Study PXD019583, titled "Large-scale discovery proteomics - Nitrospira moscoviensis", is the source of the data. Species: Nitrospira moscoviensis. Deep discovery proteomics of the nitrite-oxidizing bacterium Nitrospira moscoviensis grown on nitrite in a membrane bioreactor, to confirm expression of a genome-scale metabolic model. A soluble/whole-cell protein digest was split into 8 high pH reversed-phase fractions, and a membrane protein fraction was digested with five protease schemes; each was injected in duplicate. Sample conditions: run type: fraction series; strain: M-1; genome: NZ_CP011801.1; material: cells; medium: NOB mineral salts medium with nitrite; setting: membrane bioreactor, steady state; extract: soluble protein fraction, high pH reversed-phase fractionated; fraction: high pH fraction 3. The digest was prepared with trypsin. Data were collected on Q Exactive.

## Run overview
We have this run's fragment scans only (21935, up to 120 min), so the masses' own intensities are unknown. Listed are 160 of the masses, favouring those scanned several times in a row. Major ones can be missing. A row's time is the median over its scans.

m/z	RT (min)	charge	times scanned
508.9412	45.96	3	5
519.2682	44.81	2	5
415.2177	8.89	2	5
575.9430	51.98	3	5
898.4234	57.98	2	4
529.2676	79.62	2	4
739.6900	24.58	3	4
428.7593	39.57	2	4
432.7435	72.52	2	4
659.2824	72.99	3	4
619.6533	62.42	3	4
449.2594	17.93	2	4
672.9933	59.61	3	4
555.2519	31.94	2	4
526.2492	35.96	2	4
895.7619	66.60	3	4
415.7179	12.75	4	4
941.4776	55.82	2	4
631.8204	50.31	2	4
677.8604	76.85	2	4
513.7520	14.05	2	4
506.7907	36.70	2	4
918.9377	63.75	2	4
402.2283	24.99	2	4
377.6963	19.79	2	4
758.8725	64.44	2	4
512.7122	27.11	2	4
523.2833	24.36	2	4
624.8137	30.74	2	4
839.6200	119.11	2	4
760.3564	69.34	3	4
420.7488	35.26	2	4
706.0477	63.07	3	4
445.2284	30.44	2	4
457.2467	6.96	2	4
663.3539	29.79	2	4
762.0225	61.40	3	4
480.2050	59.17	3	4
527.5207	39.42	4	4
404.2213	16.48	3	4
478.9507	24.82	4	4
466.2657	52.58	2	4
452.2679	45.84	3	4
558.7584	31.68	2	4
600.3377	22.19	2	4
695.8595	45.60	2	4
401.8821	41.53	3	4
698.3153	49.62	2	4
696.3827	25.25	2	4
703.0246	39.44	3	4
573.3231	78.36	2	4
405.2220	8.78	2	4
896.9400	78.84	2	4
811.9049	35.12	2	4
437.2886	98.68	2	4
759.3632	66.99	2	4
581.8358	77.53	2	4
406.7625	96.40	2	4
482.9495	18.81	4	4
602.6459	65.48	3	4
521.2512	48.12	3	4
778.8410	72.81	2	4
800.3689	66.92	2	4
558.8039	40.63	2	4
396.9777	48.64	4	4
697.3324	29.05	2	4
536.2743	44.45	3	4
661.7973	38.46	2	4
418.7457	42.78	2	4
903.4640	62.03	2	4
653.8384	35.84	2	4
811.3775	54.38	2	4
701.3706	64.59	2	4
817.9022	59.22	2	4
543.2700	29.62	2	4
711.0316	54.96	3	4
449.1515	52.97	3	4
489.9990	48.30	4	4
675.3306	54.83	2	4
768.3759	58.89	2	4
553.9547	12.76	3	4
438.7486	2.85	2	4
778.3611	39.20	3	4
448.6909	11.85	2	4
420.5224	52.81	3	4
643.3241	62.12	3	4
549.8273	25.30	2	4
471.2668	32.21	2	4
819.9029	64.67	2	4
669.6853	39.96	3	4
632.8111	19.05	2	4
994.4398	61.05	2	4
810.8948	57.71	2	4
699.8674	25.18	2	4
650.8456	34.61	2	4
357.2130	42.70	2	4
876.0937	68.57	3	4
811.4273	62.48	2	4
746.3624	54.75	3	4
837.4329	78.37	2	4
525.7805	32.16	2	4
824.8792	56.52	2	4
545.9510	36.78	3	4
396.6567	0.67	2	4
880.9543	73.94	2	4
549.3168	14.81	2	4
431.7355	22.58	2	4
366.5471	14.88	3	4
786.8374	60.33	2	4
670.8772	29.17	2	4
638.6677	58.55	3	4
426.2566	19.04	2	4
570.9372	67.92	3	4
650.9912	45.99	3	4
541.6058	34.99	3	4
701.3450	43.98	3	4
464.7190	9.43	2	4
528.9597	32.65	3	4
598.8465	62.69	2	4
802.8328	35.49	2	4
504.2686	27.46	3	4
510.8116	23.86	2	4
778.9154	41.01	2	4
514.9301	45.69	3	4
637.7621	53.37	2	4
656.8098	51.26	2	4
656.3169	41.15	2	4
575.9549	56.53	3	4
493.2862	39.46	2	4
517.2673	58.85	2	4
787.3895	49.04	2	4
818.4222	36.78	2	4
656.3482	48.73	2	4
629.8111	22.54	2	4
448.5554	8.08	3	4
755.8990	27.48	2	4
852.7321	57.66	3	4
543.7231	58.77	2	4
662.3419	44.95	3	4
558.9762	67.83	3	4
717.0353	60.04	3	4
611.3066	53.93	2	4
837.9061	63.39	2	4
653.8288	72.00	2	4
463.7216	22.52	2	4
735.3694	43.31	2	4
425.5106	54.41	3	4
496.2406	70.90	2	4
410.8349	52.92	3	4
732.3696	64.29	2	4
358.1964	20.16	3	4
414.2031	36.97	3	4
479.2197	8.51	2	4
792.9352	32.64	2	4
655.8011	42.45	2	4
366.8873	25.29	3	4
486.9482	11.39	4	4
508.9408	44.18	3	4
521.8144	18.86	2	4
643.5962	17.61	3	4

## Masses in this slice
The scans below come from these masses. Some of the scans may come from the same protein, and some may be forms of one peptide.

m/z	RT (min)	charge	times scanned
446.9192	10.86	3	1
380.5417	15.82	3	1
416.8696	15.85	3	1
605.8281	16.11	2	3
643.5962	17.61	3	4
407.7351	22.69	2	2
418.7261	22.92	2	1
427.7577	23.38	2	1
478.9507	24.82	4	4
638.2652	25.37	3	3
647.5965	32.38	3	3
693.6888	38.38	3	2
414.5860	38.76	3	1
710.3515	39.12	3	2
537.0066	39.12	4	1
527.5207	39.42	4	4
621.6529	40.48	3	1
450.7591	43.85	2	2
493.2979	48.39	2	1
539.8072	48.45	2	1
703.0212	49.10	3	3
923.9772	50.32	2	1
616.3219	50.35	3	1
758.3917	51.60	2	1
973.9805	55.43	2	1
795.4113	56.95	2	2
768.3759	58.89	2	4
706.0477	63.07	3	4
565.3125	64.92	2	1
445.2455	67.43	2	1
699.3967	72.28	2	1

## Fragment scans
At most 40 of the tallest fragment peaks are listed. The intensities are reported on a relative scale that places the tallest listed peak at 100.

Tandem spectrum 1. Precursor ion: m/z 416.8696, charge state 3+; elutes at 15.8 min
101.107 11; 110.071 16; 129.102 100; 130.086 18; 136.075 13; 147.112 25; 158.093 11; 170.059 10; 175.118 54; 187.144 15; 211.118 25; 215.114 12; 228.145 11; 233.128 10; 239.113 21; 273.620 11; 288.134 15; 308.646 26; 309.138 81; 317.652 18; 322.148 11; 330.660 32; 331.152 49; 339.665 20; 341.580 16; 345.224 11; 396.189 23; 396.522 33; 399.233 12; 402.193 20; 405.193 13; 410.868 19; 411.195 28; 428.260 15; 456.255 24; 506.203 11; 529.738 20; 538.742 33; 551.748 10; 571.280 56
Shortlist: no peptide assigned

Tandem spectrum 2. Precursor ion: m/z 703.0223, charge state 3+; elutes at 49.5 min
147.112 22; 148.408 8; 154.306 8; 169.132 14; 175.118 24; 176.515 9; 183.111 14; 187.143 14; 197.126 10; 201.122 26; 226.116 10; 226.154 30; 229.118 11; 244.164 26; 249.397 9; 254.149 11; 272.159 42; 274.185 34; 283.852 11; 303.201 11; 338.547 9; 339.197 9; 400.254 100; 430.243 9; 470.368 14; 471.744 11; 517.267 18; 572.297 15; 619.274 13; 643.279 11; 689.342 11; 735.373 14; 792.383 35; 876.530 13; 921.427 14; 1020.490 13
Shortlist:
  VTIDKDNSTIVEGYGDPK(+27.99)K (90%)
Fragment assignments: y1 at 147.112, b2-H2O at 183.111, b2 at 201.122, internal-PK(+27.99)-CO at 226.154, internal-ID at 229.118, internal-PK(+27.99) at 254.149, y2 at 303.201, y3 at 400.254, y5 at 572.297, y6 at 735.373, y7 at 792.383, y8 at 921.427, y9 at 1020.490

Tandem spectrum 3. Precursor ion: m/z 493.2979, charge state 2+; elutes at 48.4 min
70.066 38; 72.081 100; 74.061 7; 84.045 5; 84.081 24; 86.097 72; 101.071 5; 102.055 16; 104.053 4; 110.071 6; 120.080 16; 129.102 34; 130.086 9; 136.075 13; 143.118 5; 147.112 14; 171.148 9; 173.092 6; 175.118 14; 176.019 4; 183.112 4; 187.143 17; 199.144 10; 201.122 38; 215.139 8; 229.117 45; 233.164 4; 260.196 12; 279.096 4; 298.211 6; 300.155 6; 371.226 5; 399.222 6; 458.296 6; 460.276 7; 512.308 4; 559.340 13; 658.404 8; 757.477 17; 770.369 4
Shortlist:
  VEVVVAELK (99%)
Fragment assignments: imm. V at 72.081, imm. E-H2O at 84.045, imm. K-NH3 at 84.081, imm. L/I at 86.097, imm. E at 102.055, y1-H2O at 129.102, y1-NH3 at 130.086, y1 at 147.112, internal-VV-CO at 171.148, internal-VV at 199.144, a2 at 201.122, b2 at 229.117, y2 at 260.196, internal-VVV at 298.211, internal-VAE at 300.155, y3-H2O at 371.226, internal-VVAE at 399.222, y4 at 460.276, y5 at 559.340, y6 at 658.404, y7 at 757.477

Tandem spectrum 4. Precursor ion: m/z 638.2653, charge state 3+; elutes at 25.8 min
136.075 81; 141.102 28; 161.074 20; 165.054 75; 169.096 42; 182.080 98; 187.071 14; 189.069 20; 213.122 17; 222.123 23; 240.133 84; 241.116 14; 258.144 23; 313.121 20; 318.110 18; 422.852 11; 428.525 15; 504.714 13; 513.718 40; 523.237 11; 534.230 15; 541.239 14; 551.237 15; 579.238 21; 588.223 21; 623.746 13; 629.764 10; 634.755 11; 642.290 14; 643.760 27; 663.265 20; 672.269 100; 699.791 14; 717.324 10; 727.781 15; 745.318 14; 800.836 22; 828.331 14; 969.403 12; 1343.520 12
Shortlist:
  KEPAMGGHGHSHGMEGMY (60%)
  anything else (40%)
Fragment assignments: imm. Y at 136.075, b3-H2O(2+) at 169.096, y1 at 182.080, b2-H2O at 240.133, b2-NH3 at 241.116, b2 at 258.144, y2 at 313.121, internal-GME at 318.110, internal-PAMGGH at 551.237, b13(2+) at 642.290, b16(2+) at 800.836, y16(2+) at 828.331

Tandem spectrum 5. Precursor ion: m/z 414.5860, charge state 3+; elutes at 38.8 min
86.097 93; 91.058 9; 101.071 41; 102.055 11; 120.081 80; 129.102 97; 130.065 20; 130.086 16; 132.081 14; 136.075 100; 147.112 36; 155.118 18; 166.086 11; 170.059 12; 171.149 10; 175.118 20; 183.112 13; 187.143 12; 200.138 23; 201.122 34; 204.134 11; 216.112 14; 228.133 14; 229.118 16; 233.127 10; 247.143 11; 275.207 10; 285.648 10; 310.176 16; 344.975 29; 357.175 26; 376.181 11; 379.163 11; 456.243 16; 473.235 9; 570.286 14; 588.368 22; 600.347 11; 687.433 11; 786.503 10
Shortlist:
  (+57.02)-AVEVVVAELKK (70%)
  anything else (30%)
Fragment assignments: imm. L/I at 86.097, a1 at 101.071, imm. E at 102.055, y1-H2O at 129.102, y1-NH3 at 130.086, y1 at 147.112, a2 at 200.138, b2 at 228.133, y2 at 275.207, b3 at 357.175, b4 at 456.243, y5 at 588.368, y6 at 687.433, y7 at 786.503

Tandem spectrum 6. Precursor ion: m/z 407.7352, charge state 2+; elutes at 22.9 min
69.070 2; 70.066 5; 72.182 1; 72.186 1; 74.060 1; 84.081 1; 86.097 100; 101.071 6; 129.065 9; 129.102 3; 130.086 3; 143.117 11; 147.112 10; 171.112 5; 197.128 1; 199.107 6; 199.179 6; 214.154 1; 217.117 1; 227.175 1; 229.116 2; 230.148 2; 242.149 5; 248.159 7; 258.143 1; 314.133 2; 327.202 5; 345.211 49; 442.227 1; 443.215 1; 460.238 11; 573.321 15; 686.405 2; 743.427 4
Shortlist:
  AGIIDPTK (99%)
Fragment assignments: imm. P at 70.066, imm. T at 74.060, imm. K-NH3 at 84.081, imm. L/I at 86.097, a2 at 101.071, b2 at 129.065, y1-H2O at 129.102, y1-NH3 at 130.086, internal-GI-CO at 143.117, y1 at 147.112, internal-GI at 171.112, internal-PT at 199.107, internal-II-CO at 199.179, a3 at 214.154, internal-II at 227.175, internal-ID at 229.116, y2-H2O at 230.148, b3 at 242.149, y2 at 248.159, internal-DPT at 314.133, y3-H2O at 327.202, y3 at 345.211, y4-H2O at 442.227, y4-NH3 at 443.215, y4 at 460.238, y5 at 573.321, y6 at 686.405, y7 at 743.427

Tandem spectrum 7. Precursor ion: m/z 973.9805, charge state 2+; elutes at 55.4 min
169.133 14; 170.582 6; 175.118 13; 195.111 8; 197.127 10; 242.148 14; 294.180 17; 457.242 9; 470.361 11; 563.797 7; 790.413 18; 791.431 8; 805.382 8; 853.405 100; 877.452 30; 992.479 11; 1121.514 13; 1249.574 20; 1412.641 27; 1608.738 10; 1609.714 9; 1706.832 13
Shortlist:
  LQPPVYQEDSPYQQVR (99%)
Fragment assignments: internal-PV-CO at 169.133, y1 at 175.118, internal-PP at 195.111, internal-PV at 197.127, b2 at 242.148, internal-PPV at 294.180, internal-PPVY at 457.242, y6 at 790.413, y14(2+) at 853.405, y7 at 877.452, y8 at 992.479, y9 at 1121.514, y10 at 1249.574, y11 at 1412.641, y13 at 1608.738

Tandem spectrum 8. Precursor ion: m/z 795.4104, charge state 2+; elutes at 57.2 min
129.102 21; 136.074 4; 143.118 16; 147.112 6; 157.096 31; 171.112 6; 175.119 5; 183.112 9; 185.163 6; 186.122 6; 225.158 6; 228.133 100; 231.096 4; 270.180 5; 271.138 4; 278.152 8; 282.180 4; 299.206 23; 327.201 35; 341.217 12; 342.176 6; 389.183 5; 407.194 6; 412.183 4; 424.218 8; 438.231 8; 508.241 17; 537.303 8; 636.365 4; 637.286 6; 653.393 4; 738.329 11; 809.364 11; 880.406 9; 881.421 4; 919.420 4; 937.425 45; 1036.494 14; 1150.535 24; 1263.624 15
Shortlist:
  GVAVINVGAATETEMK (99%)
Fragment assignments: a2 at 129.102, internal-VA-CO at 143.118, y1 at 147.112, b2 at 157.096, internal-VA at 171.112, b3 at 228.133, internal-TE at 231.096, internal-VAV at 270.180, internal-NVG at 271.138, y2 at 278.152, a4 at 299.206, b4 at 327.201, internal-NVGA at 342.176, y3-H2O at 389.183, y3 at 407.194, y4 at 508.241, b6-NH3 at 537.303, b7-NH3 at 636.365, y5 at 637.286, b7 at 653.393, y6 at 738.329, y7 at 809.364, y8 at 880.406, y9-H2O at 919.420, y9 at 937.425, y10 at 1036.494, y11 at 1150.535, y12 at 1263.624

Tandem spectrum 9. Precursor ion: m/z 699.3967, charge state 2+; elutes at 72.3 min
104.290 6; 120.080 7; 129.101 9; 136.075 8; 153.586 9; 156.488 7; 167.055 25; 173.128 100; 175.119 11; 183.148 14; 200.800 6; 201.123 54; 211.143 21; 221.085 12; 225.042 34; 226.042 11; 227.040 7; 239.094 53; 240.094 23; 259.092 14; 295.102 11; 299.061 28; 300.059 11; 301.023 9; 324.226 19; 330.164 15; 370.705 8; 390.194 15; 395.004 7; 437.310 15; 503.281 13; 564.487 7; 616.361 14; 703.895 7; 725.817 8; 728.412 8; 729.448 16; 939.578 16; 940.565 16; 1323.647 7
Shortlist:
  SLEEPLILINEK (99%)
Fragment assignments: y1-H2O at 129.101, a2 at 173.128, b2 at 201.123, internal-PLI at 324.226, b3 at 330.164, y3 at 390.194, internal-PLIL at 437.310, y4 at 503.281, y5 at 616.361, y6 at 729.448, y8 at 939.578

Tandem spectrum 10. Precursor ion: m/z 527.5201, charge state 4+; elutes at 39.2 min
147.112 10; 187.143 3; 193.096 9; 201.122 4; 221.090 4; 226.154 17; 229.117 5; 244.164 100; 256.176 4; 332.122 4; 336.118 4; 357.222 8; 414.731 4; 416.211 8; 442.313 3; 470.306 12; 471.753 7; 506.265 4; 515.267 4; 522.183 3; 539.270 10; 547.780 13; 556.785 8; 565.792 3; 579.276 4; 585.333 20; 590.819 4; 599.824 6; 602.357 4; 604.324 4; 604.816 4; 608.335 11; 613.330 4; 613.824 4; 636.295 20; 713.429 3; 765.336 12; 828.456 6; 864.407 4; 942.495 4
Shortlist:
  RVTIDKDNSTIVEGYGDPK (99%)
Fragment assignments: y1 at 147.112, internal-GY-CO at 193.096, internal-VT at 201.122, internal-GY at 221.090, y2-H2O at 226.154, internal-ID at 229.117, y2 at 244.164, b2 at 256.176, internal-YGD at 336.118, b3 at 357.222, b7(2+) at 414.731, y4 at 416.211, a4 at 442.313, b4 at 470.306, b8(2+) at 471.753, b9-H2O(2+) at 506.265, b9(2+) at 515.267, b10-H2O(2+) at 556.785, b10(2+) at 565.792, y5 at 579.276, b5 at 585.333, b11-H2O(2+) at 613.330, b11-NH3(2+) at 613.824, y6 at 636.295, b6 at 713.429, y7 at 765.336, b7 at 828.456, y8 at 864.407, b8 at 942.495

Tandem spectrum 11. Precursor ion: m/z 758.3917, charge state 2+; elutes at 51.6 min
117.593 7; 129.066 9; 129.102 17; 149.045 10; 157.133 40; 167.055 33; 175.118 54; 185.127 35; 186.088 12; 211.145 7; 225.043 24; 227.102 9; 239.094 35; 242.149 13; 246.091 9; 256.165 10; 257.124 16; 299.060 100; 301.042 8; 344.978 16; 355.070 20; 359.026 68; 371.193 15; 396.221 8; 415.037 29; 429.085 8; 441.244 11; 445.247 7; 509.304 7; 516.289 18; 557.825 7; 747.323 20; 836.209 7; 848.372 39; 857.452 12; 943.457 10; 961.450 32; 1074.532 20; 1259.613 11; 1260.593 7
Shortlist:
  ALAGQLLTAQEEDR via the M+1 peak (99%)
Fragment assignments: a2 at 157.133, y1 at 175.118, b2 at 185.127, internal-LAG at 242.149, b3 at 256.165, internal-AGQ at 257.124, b5 at 441.244, y6 at 747.323, y7 at 848.372, y8 at 961.450, y9 at 1074.532, y11 at 1259.613

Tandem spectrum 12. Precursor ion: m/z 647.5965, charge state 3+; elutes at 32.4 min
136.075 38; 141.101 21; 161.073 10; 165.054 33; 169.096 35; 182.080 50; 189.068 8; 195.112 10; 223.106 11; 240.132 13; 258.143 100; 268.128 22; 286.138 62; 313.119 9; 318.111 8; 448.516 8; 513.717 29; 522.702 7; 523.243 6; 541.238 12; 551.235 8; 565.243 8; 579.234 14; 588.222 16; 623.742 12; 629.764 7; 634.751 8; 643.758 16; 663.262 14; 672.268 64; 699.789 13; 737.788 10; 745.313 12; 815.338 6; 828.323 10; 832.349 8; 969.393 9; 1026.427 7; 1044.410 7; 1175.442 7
Shortlist:
  (+27.99)-KEPAMGGHGHSHGMEGMY (30%)
  K(+27.99)EPAMGGHGHSHGMEGMY (5%)
  anything else (65%)
Fragment assignments, taking the likeliest candidate: imm. Y at 136.075, y1 at 182.080, a2 at 258.143, b2-H2O at 268.128, b2 at 286.138, y2 at 313.119, internal-GME at 318.111, y16(2+) at 828.323

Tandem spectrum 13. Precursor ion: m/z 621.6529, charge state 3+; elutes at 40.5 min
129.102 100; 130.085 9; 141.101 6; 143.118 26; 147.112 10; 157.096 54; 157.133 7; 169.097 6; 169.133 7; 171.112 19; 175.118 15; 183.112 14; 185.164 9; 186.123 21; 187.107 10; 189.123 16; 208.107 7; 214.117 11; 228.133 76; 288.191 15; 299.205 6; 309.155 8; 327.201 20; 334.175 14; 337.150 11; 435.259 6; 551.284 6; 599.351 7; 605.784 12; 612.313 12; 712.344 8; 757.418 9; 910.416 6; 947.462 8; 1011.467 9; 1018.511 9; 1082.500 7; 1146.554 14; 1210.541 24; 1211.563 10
Relative to scan 8, this peptide measures about 273.13 Da heavier. Recurring here: that scan's b2, b3, b4 and y1. Moved by the same mass: scan 8's y2 to 551.284 (y4 here), y5 to 910.416 (y7 here), y6 to 1011.467 (y8 here), y7 to 1082.500 (y9 here), y9 to 1210.541 (y11 here).
Shortlist:
  GVAVINVGAATETEM(+15.99)KEK (99%)
Fragment assignments: a2 at 129.102, y1-NH3 at 130.085, internal-VA-CO at 143.118, y1 at 147.112, b2 at 157.096, internal-VA at 171.112, internal-NV-CO at 186.123, internal-NV at 214.117, b3 at 228.133, a4 at 299.205, b4 at 327.201, y4 at 551.284, y11(2+) at 605.784, y13(2+) at 712.344, y7 at 910.416, y8-CH4SO at 947.462, y8 at 1011.467, y9 at 1082.500, y11-CH4SO at 1146.554, y11 at 1210.541

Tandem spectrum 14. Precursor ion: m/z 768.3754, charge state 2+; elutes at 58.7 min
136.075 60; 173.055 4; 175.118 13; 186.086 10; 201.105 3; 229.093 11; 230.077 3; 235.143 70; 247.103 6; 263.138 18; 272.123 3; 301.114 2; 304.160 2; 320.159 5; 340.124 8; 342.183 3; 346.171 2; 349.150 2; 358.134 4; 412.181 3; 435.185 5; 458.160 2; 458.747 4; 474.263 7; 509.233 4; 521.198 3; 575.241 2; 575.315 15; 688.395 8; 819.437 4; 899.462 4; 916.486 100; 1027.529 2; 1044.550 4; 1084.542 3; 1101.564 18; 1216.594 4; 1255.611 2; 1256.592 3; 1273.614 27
Shortlist:
  YVGDGQPMITGLER (99%)
Fragment assignments: imm. Y at 136.075, internal-GD at 173.055, y1 at 175.118, internal-GQ at 186.086, internal-GDG at 230.077, a2 at 235.143, b2 at 263.138, internal-VGD at 272.123, internal-DGQ at 301.114, y2 at 304.160, b3 at 320.159, internal-PMI at 342.183, internal-GDGQ at 358.134, b4 at 435.185, y8(2+) at 458.747, y4 at 474.263, y5 at 575.315, y6 at 688.395, y7 at 819.437, y8-NH3 at 899.462, y8 at 916.486, y9 at 1044.550, y10-NH3 at 1084.542, y10 at 1101.564, y11 at 1216.594, y12-H2O at 1255.611, y12-NH3 at 1256.592, y12 at 1273.614

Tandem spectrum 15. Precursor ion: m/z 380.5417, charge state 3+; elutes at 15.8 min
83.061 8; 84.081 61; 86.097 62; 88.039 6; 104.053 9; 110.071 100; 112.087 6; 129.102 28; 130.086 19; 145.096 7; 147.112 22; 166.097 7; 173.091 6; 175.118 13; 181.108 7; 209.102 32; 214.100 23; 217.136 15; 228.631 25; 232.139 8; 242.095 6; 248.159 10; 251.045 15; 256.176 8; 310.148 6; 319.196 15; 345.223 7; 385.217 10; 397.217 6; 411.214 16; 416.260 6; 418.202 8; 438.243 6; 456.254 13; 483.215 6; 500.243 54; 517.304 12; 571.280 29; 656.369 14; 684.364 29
Shortlist:
  RVEDALHATK (99%)
Fragment assignments: imm. K-NH3 at 84.081, imm. L/I at 86.097, imm. D at 88.039, imm. H at 110.071, imm. R-NH3 at 112.087, y1-H2O at 129.102, y1-NH3 at 130.086, internal-AT-CO at 145.096, y1 at 147.112, internal-AT at 173.091, internal-HA-CO at 181.108, internal-HA at 209.102, y4(2+) at 228.631, y2 at 248.159, b2 at 256.176, internal-HAT at 310.148, y3 at 319.196, b3 at 385.217, b7(2+) at 411.214, y4-H2O at 438.243, y4 at 456.254, b4-NH3 at 483.215, b4 at 500.243, b5 at 571.280, a6 at 656.369, b6 at 684.364

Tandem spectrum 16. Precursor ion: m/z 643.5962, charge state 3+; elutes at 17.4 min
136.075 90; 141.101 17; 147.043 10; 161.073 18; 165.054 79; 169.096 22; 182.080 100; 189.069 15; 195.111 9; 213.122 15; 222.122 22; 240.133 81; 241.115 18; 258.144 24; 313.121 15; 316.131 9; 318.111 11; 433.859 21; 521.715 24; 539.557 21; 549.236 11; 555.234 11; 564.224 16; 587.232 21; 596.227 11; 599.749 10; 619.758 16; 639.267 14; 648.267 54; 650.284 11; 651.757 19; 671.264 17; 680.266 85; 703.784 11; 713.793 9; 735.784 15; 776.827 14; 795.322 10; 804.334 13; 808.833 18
Shortlist:
  KEPAM(+15.99)GGHGHSHGMEGMY (50%)
  KEPAMGGHGHSHGM(+15.99)EGMY (5%)
  anything else (45%)
Fragment assignments, taking the likeliest candidate: imm. Y at 136.075, b3-H2O(2+) at 169.096, y1 at 182.080, b2-H2O at 240.133, b2-NH3 at 241.115, b2 at 258.144, y2 at 313.121, internal-PAM(+15.99) at 316.131, internal-GME at 318.111, b13(2+) at 650.284, b16(2+) at 808.833

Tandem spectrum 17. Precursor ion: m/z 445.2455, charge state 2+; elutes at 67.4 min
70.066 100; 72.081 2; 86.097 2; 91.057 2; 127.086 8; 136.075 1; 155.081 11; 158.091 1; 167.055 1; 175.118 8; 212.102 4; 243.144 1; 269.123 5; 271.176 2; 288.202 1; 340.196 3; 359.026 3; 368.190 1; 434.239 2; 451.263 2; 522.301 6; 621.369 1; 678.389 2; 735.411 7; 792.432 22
Shortlist:
  PGGGVAYLR (99%)
Fragment assignments: imm. P at 70.066, imm. V at 72.081, imm. L/I at 86.097, a2 at 127.086, imm. Y at 136.075, b2 at 155.081, y1-NH3 at 158.091, y1 at 175.118, b3 at 212.102, b4 at 269.123, y2-NH3 at 271.176, y2 at 288.202, a5 at 340.196, b5 at 368.190, y3-NH3 at 434.239, y3 at 451.263, y4 at 522.301, y5 at 621.369, y6 at 678.389, y7 at 735.411, y8 at 792.432

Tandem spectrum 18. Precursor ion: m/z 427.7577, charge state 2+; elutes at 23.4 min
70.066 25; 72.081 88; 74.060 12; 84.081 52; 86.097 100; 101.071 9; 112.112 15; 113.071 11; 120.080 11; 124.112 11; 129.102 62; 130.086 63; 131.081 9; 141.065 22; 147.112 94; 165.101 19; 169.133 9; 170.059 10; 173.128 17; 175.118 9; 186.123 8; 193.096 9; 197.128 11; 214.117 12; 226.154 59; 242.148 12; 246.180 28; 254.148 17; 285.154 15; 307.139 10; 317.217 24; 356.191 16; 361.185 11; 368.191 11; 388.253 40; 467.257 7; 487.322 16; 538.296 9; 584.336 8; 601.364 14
Shortlist:
  GT(-18.01)LNVAAVK (85%)
  anything else (15%)
Fragment assignments: imm. V at 72.081, imm. K-NH3 at 84.081, imm. L/I at 86.097, a2 at 113.071, y1-H2O at 129.102, y1-NH3 at 130.086, b2 at 141.065, y1 at 147.112, internal-T(-18.01)L-CO at 169.133, internal-NV-CO at 186.123, internal-T(-18.01)L at 197.128, internal-NV at 214.117, a3 at 226.154, internal-VAA at 242.148, y2 at 246.180, b3 at 254.148, internal-NVA at 285.154, y3 at 317.217, internal-NVAA at 356.191, b4 at 368.191, y4 at 388.253, b5 at 467.257, y5 at 487.322, b6 at 538.296, y6-NH3 at 584.336, y6 at 601.364

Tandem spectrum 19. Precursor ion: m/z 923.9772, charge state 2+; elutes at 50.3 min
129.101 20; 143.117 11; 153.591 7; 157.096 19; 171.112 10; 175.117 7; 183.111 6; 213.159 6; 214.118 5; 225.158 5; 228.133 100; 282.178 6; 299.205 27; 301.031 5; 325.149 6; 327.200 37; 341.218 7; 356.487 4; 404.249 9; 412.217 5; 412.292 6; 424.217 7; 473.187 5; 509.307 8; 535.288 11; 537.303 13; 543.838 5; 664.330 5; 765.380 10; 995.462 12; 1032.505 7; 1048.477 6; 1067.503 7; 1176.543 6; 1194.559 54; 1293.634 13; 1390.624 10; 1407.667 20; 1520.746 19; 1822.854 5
Against scan 13, the neutral mass is about 16.00 Da lighter. Recurring here: that scan's b2, b3 and b4. Shifted by that mass: that scan's y4 to 535.288, y8 to 995.462, y11 to 1194.559.
Shortlist:
  GVAVINVGAATETEMKEK (99%)
Fragment assignments: a2 at 129.101, internal-VA-CO at 143.117, b2 at 157.096, internal-VA at 171.112, internal-VI at 213.159, internal-NV at 214.118, b3 at 228.133, a4 at 299.205, b4 at 327.200, y3 at 404.249, y4 at 535.288, b6-NH3 at 537.303, y5 at 664.330, y6 at 765.380, y8 at 995.462, y11-H2O at 1176.543, y11 at 1194.559, y12 at 1293.634, y13 at 1407.667, y14 at 1520.746

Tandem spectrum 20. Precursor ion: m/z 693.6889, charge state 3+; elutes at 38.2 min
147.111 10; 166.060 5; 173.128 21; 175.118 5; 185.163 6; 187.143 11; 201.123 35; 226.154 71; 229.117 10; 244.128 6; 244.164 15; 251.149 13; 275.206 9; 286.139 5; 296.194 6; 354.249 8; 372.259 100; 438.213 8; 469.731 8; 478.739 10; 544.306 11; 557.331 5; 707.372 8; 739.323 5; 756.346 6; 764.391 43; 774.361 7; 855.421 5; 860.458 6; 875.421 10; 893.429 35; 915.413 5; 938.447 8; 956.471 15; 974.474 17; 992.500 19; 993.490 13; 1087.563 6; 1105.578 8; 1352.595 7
Relative to scan 2, this peptide measures about 28.00 Da lighter. Shared peaks include that scan's b2 and y1. Moved by the same mass: that scan's y2 to 275.206, y3 to 372.259, y5 to 544.306, y6 to 707.372, y7 to 764.391.
Shortlist:
  VTIDKDNSTIVEGYGDPKK (99%)
Fragment assignments: y1 at 147.111, a2 at 173.128, b2 at 201.123, internal-PK at 226.154, internal-ID at 229.117, internal-DK at 244.128, y2 at 275.206, internal-VEG at 286.139, b3-H2O at 296.194, y3-H2O at 354.249, y3 at 372.259, y8-H2O(2+) at 438.213, b9-H2O(2+) at 478.739, y5 at 544.306, b5 at 557.331, y6 at 707.372, y7 at 764.391, b8-H2O at 855.421, y8-H2O at 875.421, y8 at 893.429, b9-H2O at 956.471, b9 at 974.474, y9 at 992.500, b10 at 1087.563, y10 at 1105.578

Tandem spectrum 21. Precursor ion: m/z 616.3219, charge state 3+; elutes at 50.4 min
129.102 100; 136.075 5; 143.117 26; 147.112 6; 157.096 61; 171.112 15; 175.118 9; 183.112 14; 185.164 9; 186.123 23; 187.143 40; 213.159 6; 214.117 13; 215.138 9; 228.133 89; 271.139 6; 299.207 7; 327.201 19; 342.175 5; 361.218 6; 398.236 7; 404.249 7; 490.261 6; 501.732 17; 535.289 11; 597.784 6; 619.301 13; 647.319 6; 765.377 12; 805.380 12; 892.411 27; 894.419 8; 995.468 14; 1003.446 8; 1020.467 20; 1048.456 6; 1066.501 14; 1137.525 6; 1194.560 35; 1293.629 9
The same neutral mass as scan 19, in a different charge state and at about the same time. Shared peaks include that scan's b3, b4, y3, y4, y6, y8, y11 and y12.
Shortlist:
  GVAVINVGAATETEMKEK (99%)
Fragment assignments: a2 at 129.102, internal-VA-CO at 143.117, y1 at 147.112, b2 at 157.096, internal-VA at 171.112, internal-VI-CO at 185.164, internal-NV-CO at 186.123, internal-VI at 213.159, internal-NV at 214.117, b3 at 228.133, internal-NVG at 271.139, a4 at 299.207, b4 at 327.201, internal-NVGA at 342.175, internal-AVIN at 398.236, y3 at 404.249, y4 at 535.289, y11(2+) at 597.784, y12(2+) at 647.319, y6 at 765.377, y7 at 894.419, y8 at 995.468, y9 at 1066.501, y11 at 1194.560, y12 at 1293.629

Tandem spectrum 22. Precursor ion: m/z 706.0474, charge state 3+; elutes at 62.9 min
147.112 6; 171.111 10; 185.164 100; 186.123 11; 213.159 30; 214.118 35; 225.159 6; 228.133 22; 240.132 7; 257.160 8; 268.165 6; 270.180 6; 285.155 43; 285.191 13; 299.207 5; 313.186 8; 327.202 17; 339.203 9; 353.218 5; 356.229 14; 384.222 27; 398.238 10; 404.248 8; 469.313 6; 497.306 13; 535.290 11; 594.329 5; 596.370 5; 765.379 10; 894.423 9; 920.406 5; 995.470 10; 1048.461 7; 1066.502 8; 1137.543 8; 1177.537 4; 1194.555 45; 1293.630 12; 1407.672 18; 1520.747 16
Compared with scan 21, this peptide measures about 269.18 Da heavier. Recurring here: that scan's y3, y4, y6, y7, y8, y9, y11 and y12. Moved by the same mass: scan 21's b3 to 497.306 (b6 here), b4 to 596.370 (b7 here).
Shortlist:
  IVGGVAVINVGAATETEMKEK (99%)
Fragment assignments: y1 at 147.112, internal-VA at 171.111, a2 at 185.164, internal-NV-CO at 186.123, b2 at 213.159, internal-NV at 214.118, internal-IN at 228.133, b3 at 270.180, internal-GGVA at 285.155, a4 at 299.207, internal-VGGV at 313.186, b4 at 327.202, internal-INVG at 384.222, internal-AVIN at 398.238, y3 at 404.248, a6 at 469.313, b6 at 497.306, y4 at 535.290, b7 at 596.370, y6 at 765.379, y7 at 894.423, y8 at 995.470, y9 at 1066.502, y10 at 1137.543, y11-NH3 at 1177.537, y11 at 1194.555, y12 at 1293.630, y13 at 1407.672, y14 at 1520.747

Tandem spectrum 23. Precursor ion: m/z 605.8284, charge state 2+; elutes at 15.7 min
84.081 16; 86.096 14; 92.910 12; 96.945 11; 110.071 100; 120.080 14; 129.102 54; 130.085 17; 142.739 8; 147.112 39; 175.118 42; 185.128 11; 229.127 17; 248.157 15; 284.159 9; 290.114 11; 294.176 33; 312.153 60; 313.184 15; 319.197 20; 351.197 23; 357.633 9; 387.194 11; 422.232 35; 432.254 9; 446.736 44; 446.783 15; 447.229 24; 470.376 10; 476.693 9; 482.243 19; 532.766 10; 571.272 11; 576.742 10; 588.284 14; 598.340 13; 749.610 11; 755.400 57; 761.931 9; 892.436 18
Compared with scan 15, the neutral mass is about 71.04 Da heavier. The peaks in common include that scan's y1, y2 and y3. Moved by the same mass, divided by the ion's charge: that scan's b4 to 571.272 (b5 here), b6 to 755.400 (b7 here), b7(2+) to 446.736 (b8(2+) here).
Shortlist:
  ARVEDALHATK (99%)
Fragment assignments: imm. K-NH3 at 84.081, imm. L/I at 86.096, imm. H at 110.071, y1-H2O at 129.102, y1-NH3 at 130.085, y1 at 147.112, y2 at 248.157, y3 at 319.197, b8(2+) at 446.736, b9(2+) at 482.243, b10(2+) at 532.766, b5 at 571.272, b7 at 755.400

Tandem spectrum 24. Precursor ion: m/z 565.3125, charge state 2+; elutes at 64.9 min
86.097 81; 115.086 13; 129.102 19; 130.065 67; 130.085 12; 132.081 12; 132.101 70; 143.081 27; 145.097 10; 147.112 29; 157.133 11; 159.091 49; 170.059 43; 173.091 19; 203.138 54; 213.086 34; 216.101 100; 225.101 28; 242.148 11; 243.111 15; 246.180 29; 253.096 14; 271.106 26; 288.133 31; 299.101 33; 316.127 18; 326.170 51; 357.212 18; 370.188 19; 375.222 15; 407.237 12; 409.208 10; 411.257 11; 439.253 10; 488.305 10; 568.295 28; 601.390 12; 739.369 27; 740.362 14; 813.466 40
Shortlist:
  TALQNAASVAAL (55%)
  anything else (45%)
Fragment assignments: imm. L/I at 86.097, y1 at 132.101, a2 at 145.097, b2 at 173.091, y2 at 203.138, internal-VAA at 242.148, b8-H2O at 739.369, b8-NH3 at 740.362

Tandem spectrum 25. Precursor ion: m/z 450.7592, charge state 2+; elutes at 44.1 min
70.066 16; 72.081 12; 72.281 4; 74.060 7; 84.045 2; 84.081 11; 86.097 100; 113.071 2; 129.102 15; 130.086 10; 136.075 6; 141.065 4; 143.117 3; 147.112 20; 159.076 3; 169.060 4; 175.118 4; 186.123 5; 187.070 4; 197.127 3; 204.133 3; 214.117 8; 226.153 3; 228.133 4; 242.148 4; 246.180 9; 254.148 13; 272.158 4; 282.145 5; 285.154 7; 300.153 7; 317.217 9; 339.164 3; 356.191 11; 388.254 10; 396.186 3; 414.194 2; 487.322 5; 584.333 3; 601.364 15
Compared with scan 18, this peptide measures about 46.00 Da heavier. The peaks in common include scan 18's y1, y2, y3, y4, y5 and y6. Shifted by that mass: scan 18's b2 to 187.070, b3 to 300.153, b4 to 414.194.
Shortlist:
  (+27.99)-GTLNVAAVK (85%)
  anything else (15%)
Fragment assignments: imm. V at 72.081, imm. T at 74.060, imm. K-NH3 at 84.081, imm. L/I at 86.097, y1-H2O at 129.102, y1-NH3 at 130.086, y1 at 147.112, a2 at 159.076, b2-H2O at 169.060, internal-NV-CO at 186.123, b2 at 187.070, internal-NV at 214.117, internal-LN at 228.133, internal-VAA at 242.148, y2 at 246.180, a3 at 272.158, b3-H2O at 282.145, internal-NVA at 285.154, b3 at 300.153, y3 at 317.217, internal-NVAA at 356.191, y4 at 388.254, b4-H2O at 396.186, b4 at 414.194, y5 at 487.322, y6-NH3 at 584.333, y6 at 601.364

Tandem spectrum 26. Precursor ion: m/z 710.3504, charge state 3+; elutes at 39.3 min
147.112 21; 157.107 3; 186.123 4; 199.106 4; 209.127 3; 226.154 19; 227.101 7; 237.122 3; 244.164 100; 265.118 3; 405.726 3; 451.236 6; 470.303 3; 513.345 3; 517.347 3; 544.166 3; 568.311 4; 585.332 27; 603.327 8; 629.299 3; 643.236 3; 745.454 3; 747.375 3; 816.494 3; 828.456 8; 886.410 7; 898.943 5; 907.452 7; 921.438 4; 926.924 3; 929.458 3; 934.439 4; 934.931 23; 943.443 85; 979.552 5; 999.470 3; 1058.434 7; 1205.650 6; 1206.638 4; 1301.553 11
Shortlist:
  RVTIDKDNSTIVEGYGDPK and a sodium ion in place of a proton (+21.982 Da), position not fixed by the fragments (40%)
  anything else (60%)
Fragment assignments: y1 at 147.112, y2-H2O at 226.154, y2 at 244.164, b7-H2O(2+) at 405.726, b4 at 470.303, b5-NH3 at 568.311, b5 at 585.332, b13(2+) at 747.375, b7 at 828.456, b17-H2O(2+) at 934.439, b17-NH3(2+) at 934.931, b17(2+) at 943.443, y9 at 999.470

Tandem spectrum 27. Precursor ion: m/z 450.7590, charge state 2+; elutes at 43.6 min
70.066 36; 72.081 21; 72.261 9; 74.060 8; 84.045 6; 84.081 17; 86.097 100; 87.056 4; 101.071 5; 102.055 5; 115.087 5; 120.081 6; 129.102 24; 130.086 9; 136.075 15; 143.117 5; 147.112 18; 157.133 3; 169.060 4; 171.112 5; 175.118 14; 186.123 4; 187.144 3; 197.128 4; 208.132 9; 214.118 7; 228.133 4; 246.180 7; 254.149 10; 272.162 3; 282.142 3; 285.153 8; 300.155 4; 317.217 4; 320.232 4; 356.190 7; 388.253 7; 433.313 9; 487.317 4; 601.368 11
The same precursor as scan 25 and at about the same time. Recurring here: that scan's b3, y1, y2, y3, y4, y5 and y6.
Shortlist:
  (+27.99)-GTLNVAAVK (85%)
  anything else (15%)
Fragment assignments: imm. V at 72.081, imm. T at 74.060, imm. K-NH3 at 84.081, imm. L/I at 86.097, imm. N at 87.056, y1-H2O at 129.102, y1-NH3 at 130.086, internal-VA-CO at 143.117, y1 at 147.112, b2-H2O at 169.060, internal-VA at 171.112, internal-NV-CO at 186.123, internal-NV at 214.118, internal-LN at 228.133, y2 at 246.180, a3 at 272.162, b3-H2O at 282.142, internal-NVA at 285.153, b3 at 300.155, y3 at 317.217, internal-NVAA at 356.190, y4 at 388.253, y5 at 487.317, y6 at 601.368

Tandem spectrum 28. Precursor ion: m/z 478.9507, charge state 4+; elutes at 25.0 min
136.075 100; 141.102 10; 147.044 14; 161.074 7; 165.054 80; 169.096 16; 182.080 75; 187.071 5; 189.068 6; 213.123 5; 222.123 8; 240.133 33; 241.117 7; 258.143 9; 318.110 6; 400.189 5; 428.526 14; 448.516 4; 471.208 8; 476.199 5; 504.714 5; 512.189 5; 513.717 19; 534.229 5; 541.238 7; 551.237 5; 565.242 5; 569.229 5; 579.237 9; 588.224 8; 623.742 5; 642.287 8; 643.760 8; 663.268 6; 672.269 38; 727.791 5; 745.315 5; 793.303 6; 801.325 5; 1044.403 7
Shortlist:
  KEPAMGGHGHSHGMEGMY (60%)
  anything else (40%)
Fragment assignments: imm. Y at 136.075, internal-MG-CO at 161.074, b3-H2O(2+) at 169.096, y1 at 182.080, internal-EG at 187.071, internal-MG at 189.068, b2-H2O at 240.133, b2-NH3 at 241.117, b2 at 258.143, internal-GME at 318.110, b13(3+) at 428.526, b16(3+) at 534.229, internal-PAMGGH at 551.237, b13(2+) at 642.287

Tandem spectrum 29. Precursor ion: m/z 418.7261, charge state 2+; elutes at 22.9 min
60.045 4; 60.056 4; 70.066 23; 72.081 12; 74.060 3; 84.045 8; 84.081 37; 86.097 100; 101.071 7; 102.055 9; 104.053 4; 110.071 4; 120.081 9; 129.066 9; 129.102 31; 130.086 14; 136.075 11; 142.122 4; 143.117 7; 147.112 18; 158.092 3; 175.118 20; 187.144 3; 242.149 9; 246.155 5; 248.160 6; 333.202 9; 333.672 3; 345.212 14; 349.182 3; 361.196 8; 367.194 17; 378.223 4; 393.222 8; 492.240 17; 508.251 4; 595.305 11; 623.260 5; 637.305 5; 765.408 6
Relative to scan 6, this peptide measures about 21.98 Da heavier. The peaks in common include that scan's b2, b3, y1, y2 and y3. Shifted by that mass: that scan's y5 to 595.305, y7 to 765.408.
Shortlist:
  AGIIDPTK, carrying a sodium ion in place of a proton (+21.982 Da) at an undetermined site (90%)
Fragment assignments: imm. P at 70.066, imm. T at 74.060, imm. K-NH3 at 84.081, imm. L/I at 86.097, a2 at 101.071, b2 at 129.066, y1-H2O at 129.102, y1-NH3 at 130.086, y1 at 147.112, b3 at 242.149, y2 at 248.160, y3 at 345.212, b5 at 492.240, y5 at 595.305, y7 at 765.408

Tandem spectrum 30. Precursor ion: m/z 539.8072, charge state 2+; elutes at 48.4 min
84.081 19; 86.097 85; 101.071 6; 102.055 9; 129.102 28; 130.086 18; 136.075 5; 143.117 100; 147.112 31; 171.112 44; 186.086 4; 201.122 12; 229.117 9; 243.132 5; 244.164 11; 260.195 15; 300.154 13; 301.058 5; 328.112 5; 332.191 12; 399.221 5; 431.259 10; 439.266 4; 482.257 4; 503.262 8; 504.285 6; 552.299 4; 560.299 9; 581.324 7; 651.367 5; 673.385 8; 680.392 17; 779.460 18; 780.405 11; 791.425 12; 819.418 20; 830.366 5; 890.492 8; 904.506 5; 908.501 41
Shortlist:
  AVEVVVAELK + a sodium ion in place of a proton (+21.982 Da) (site open) (90%)
Fragment assignments: imm. K-NH3 at 84.081, imm. L/I at 86.097, imm. E at 102.055, y1-H2O at 129.102, y1-NH3 at 130.086, a2 at 143.117, y1 at 147.112, b2 at 171.112, internal-VE-CO at 201.122, internal-VE at 229.117, y2 at 260.195, b3 at 300.154, b4 at 399.221, y4 at 482.257, y9(2+) at 504.285, y5 at 581.324, y6 at 680.392, y7 at 779.460, a8 at 791.425, b8 at 819.418, y8-H2O at 890.492, y8 at 908.501

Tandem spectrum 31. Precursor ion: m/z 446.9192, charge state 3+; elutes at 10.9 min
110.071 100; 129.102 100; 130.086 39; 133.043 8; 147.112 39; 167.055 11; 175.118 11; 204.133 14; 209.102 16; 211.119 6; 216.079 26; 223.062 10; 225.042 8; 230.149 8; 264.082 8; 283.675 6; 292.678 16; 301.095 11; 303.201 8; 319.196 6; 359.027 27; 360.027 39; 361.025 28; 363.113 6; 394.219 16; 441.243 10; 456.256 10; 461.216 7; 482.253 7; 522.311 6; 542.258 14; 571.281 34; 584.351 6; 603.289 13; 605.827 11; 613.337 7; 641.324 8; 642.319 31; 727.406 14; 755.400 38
Shortlist: no confident match

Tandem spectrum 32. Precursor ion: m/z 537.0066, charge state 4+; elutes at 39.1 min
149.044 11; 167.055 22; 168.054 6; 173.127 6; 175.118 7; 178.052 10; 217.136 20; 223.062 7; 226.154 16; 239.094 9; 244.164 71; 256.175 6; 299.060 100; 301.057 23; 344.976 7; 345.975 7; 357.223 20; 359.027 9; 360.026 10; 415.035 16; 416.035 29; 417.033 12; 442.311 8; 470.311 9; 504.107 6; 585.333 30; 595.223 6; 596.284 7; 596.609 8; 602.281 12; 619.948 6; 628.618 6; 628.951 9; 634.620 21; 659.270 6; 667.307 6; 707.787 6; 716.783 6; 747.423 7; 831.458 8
Shortlist:
  RVTIDKDNSTIVEGYGDPK plus a calcium ion in place of two protons (+37.947 Da), site not determined (40%)
  anything else (60%)
Fragment assignments: y2-H2O at 226.154, y2 at 244.164, b2 at 256.175, b3 at 357.223, a4 at 442.311, b4 at 470.311, b5 at 585.333, b16(3+) at 596.284, b17(3+) at 634.620, y13-H2O(2+) at 707.787

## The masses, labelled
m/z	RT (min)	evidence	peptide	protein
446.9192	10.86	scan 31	not assigned	-
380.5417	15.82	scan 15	RVEDALHATK	groEL
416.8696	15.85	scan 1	not assigned	-
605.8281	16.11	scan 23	ARVEDALHATK	groEL
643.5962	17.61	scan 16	KEPAM(+15.99)GGHGHSHGMEGMY (uncertain)	groEL, if the peptide is right
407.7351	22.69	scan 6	AGIIDPTK	groEL
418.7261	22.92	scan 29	AGIIDPTK plus a sodium ion in place of a proton (+21.982 Da), site not determined	groEL
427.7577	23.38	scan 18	GT(-18.01)LNVAAVK	groEL
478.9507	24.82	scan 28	KEPAMGGHGHSHGMEGMY (uncertain)	groEL, if the peptide is right
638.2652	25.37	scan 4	KEPAMGGHGHSHGMEGMY (uncertain)	groEL, if the peptide is right
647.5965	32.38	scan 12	(+27.99)-KEPAMGGHGHSHGMEGMY (only a guess)	groEL, if the peptide is right
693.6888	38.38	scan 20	VTIDKDNSTIVEGYGDPKK	groEL
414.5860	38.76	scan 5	(+57.02)-AVEVVVAELKK (uncertain)	groEL, if the peptide is right
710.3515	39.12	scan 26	RVTIDKDNSTIVEGYGDPK with a sodium ion in place of a proton (+21.982 Da); the site is not settled (only a guess)	groEL, if the peptide is right
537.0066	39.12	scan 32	RVTIDKDNSTIVEGYGDPK, carrying a calcium ion in place of two protons (+37.947 Da) at an undetermined site (only a guess)	groEL, if the peptide is right
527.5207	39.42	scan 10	RVTIDKDNSTIVEGYGDPK	groEL
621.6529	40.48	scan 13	GVAVINVGAATETEM(+15.99)KEK	groEL
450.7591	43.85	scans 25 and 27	(+27.99)-GTLNVAAVK	groEL
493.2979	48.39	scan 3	VEVVVAELK	groEL
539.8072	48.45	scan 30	AVEVVVAELK and a sodium ion in place of a proton (+21.982 Da), position not fixed by the fragments	groEL
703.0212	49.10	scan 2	VTIDKDNSTIVEGYGDPK(+27.99)K	groEL
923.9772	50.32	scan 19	GVAVINVGAATETEMKEK	groEL
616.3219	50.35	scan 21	GVAVINVGAATETEMKEK	groEL
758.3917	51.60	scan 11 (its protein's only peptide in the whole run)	ALAGQLLTAQEEDR via the M+1 peak	Oxygen sensor histidine kinase NreB (A0A0K2GII0) (rests on one peptide)
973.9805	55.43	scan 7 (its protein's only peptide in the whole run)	LQPPVYQEDSPYQQVR	speE (rests on one peptide)
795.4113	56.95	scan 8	GVAVINVGAATETEMK	groEL
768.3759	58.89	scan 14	YVGDGQPMITGLER	rpsH
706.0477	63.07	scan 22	IVGGVAVINVGAATETEMKEK	groEL
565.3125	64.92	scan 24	TALQNAASVAAL (uncertain)	groEL, if the peptide is right
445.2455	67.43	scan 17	PGGGVAYLR	groEL
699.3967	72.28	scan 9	SLEEPLILINEK	groEL

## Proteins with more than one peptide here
- Scans 2, 3, 6, 8, 9, 10, 13, 15, 17, 18, 19, 20, 21, 22, 23, 25, 27, 29 and 30: 13 peptides of Chaperonin GroEL (groEL, A0A0K2G9S5). These scans cover residues 122-131, 213-224, 268-276, 321-340, 371-391, 393-403, 412-420 and 490-497 of its 545 residues. Scans 4, 5, 12, 16, 24, 26, 28 and 32 may belong here too.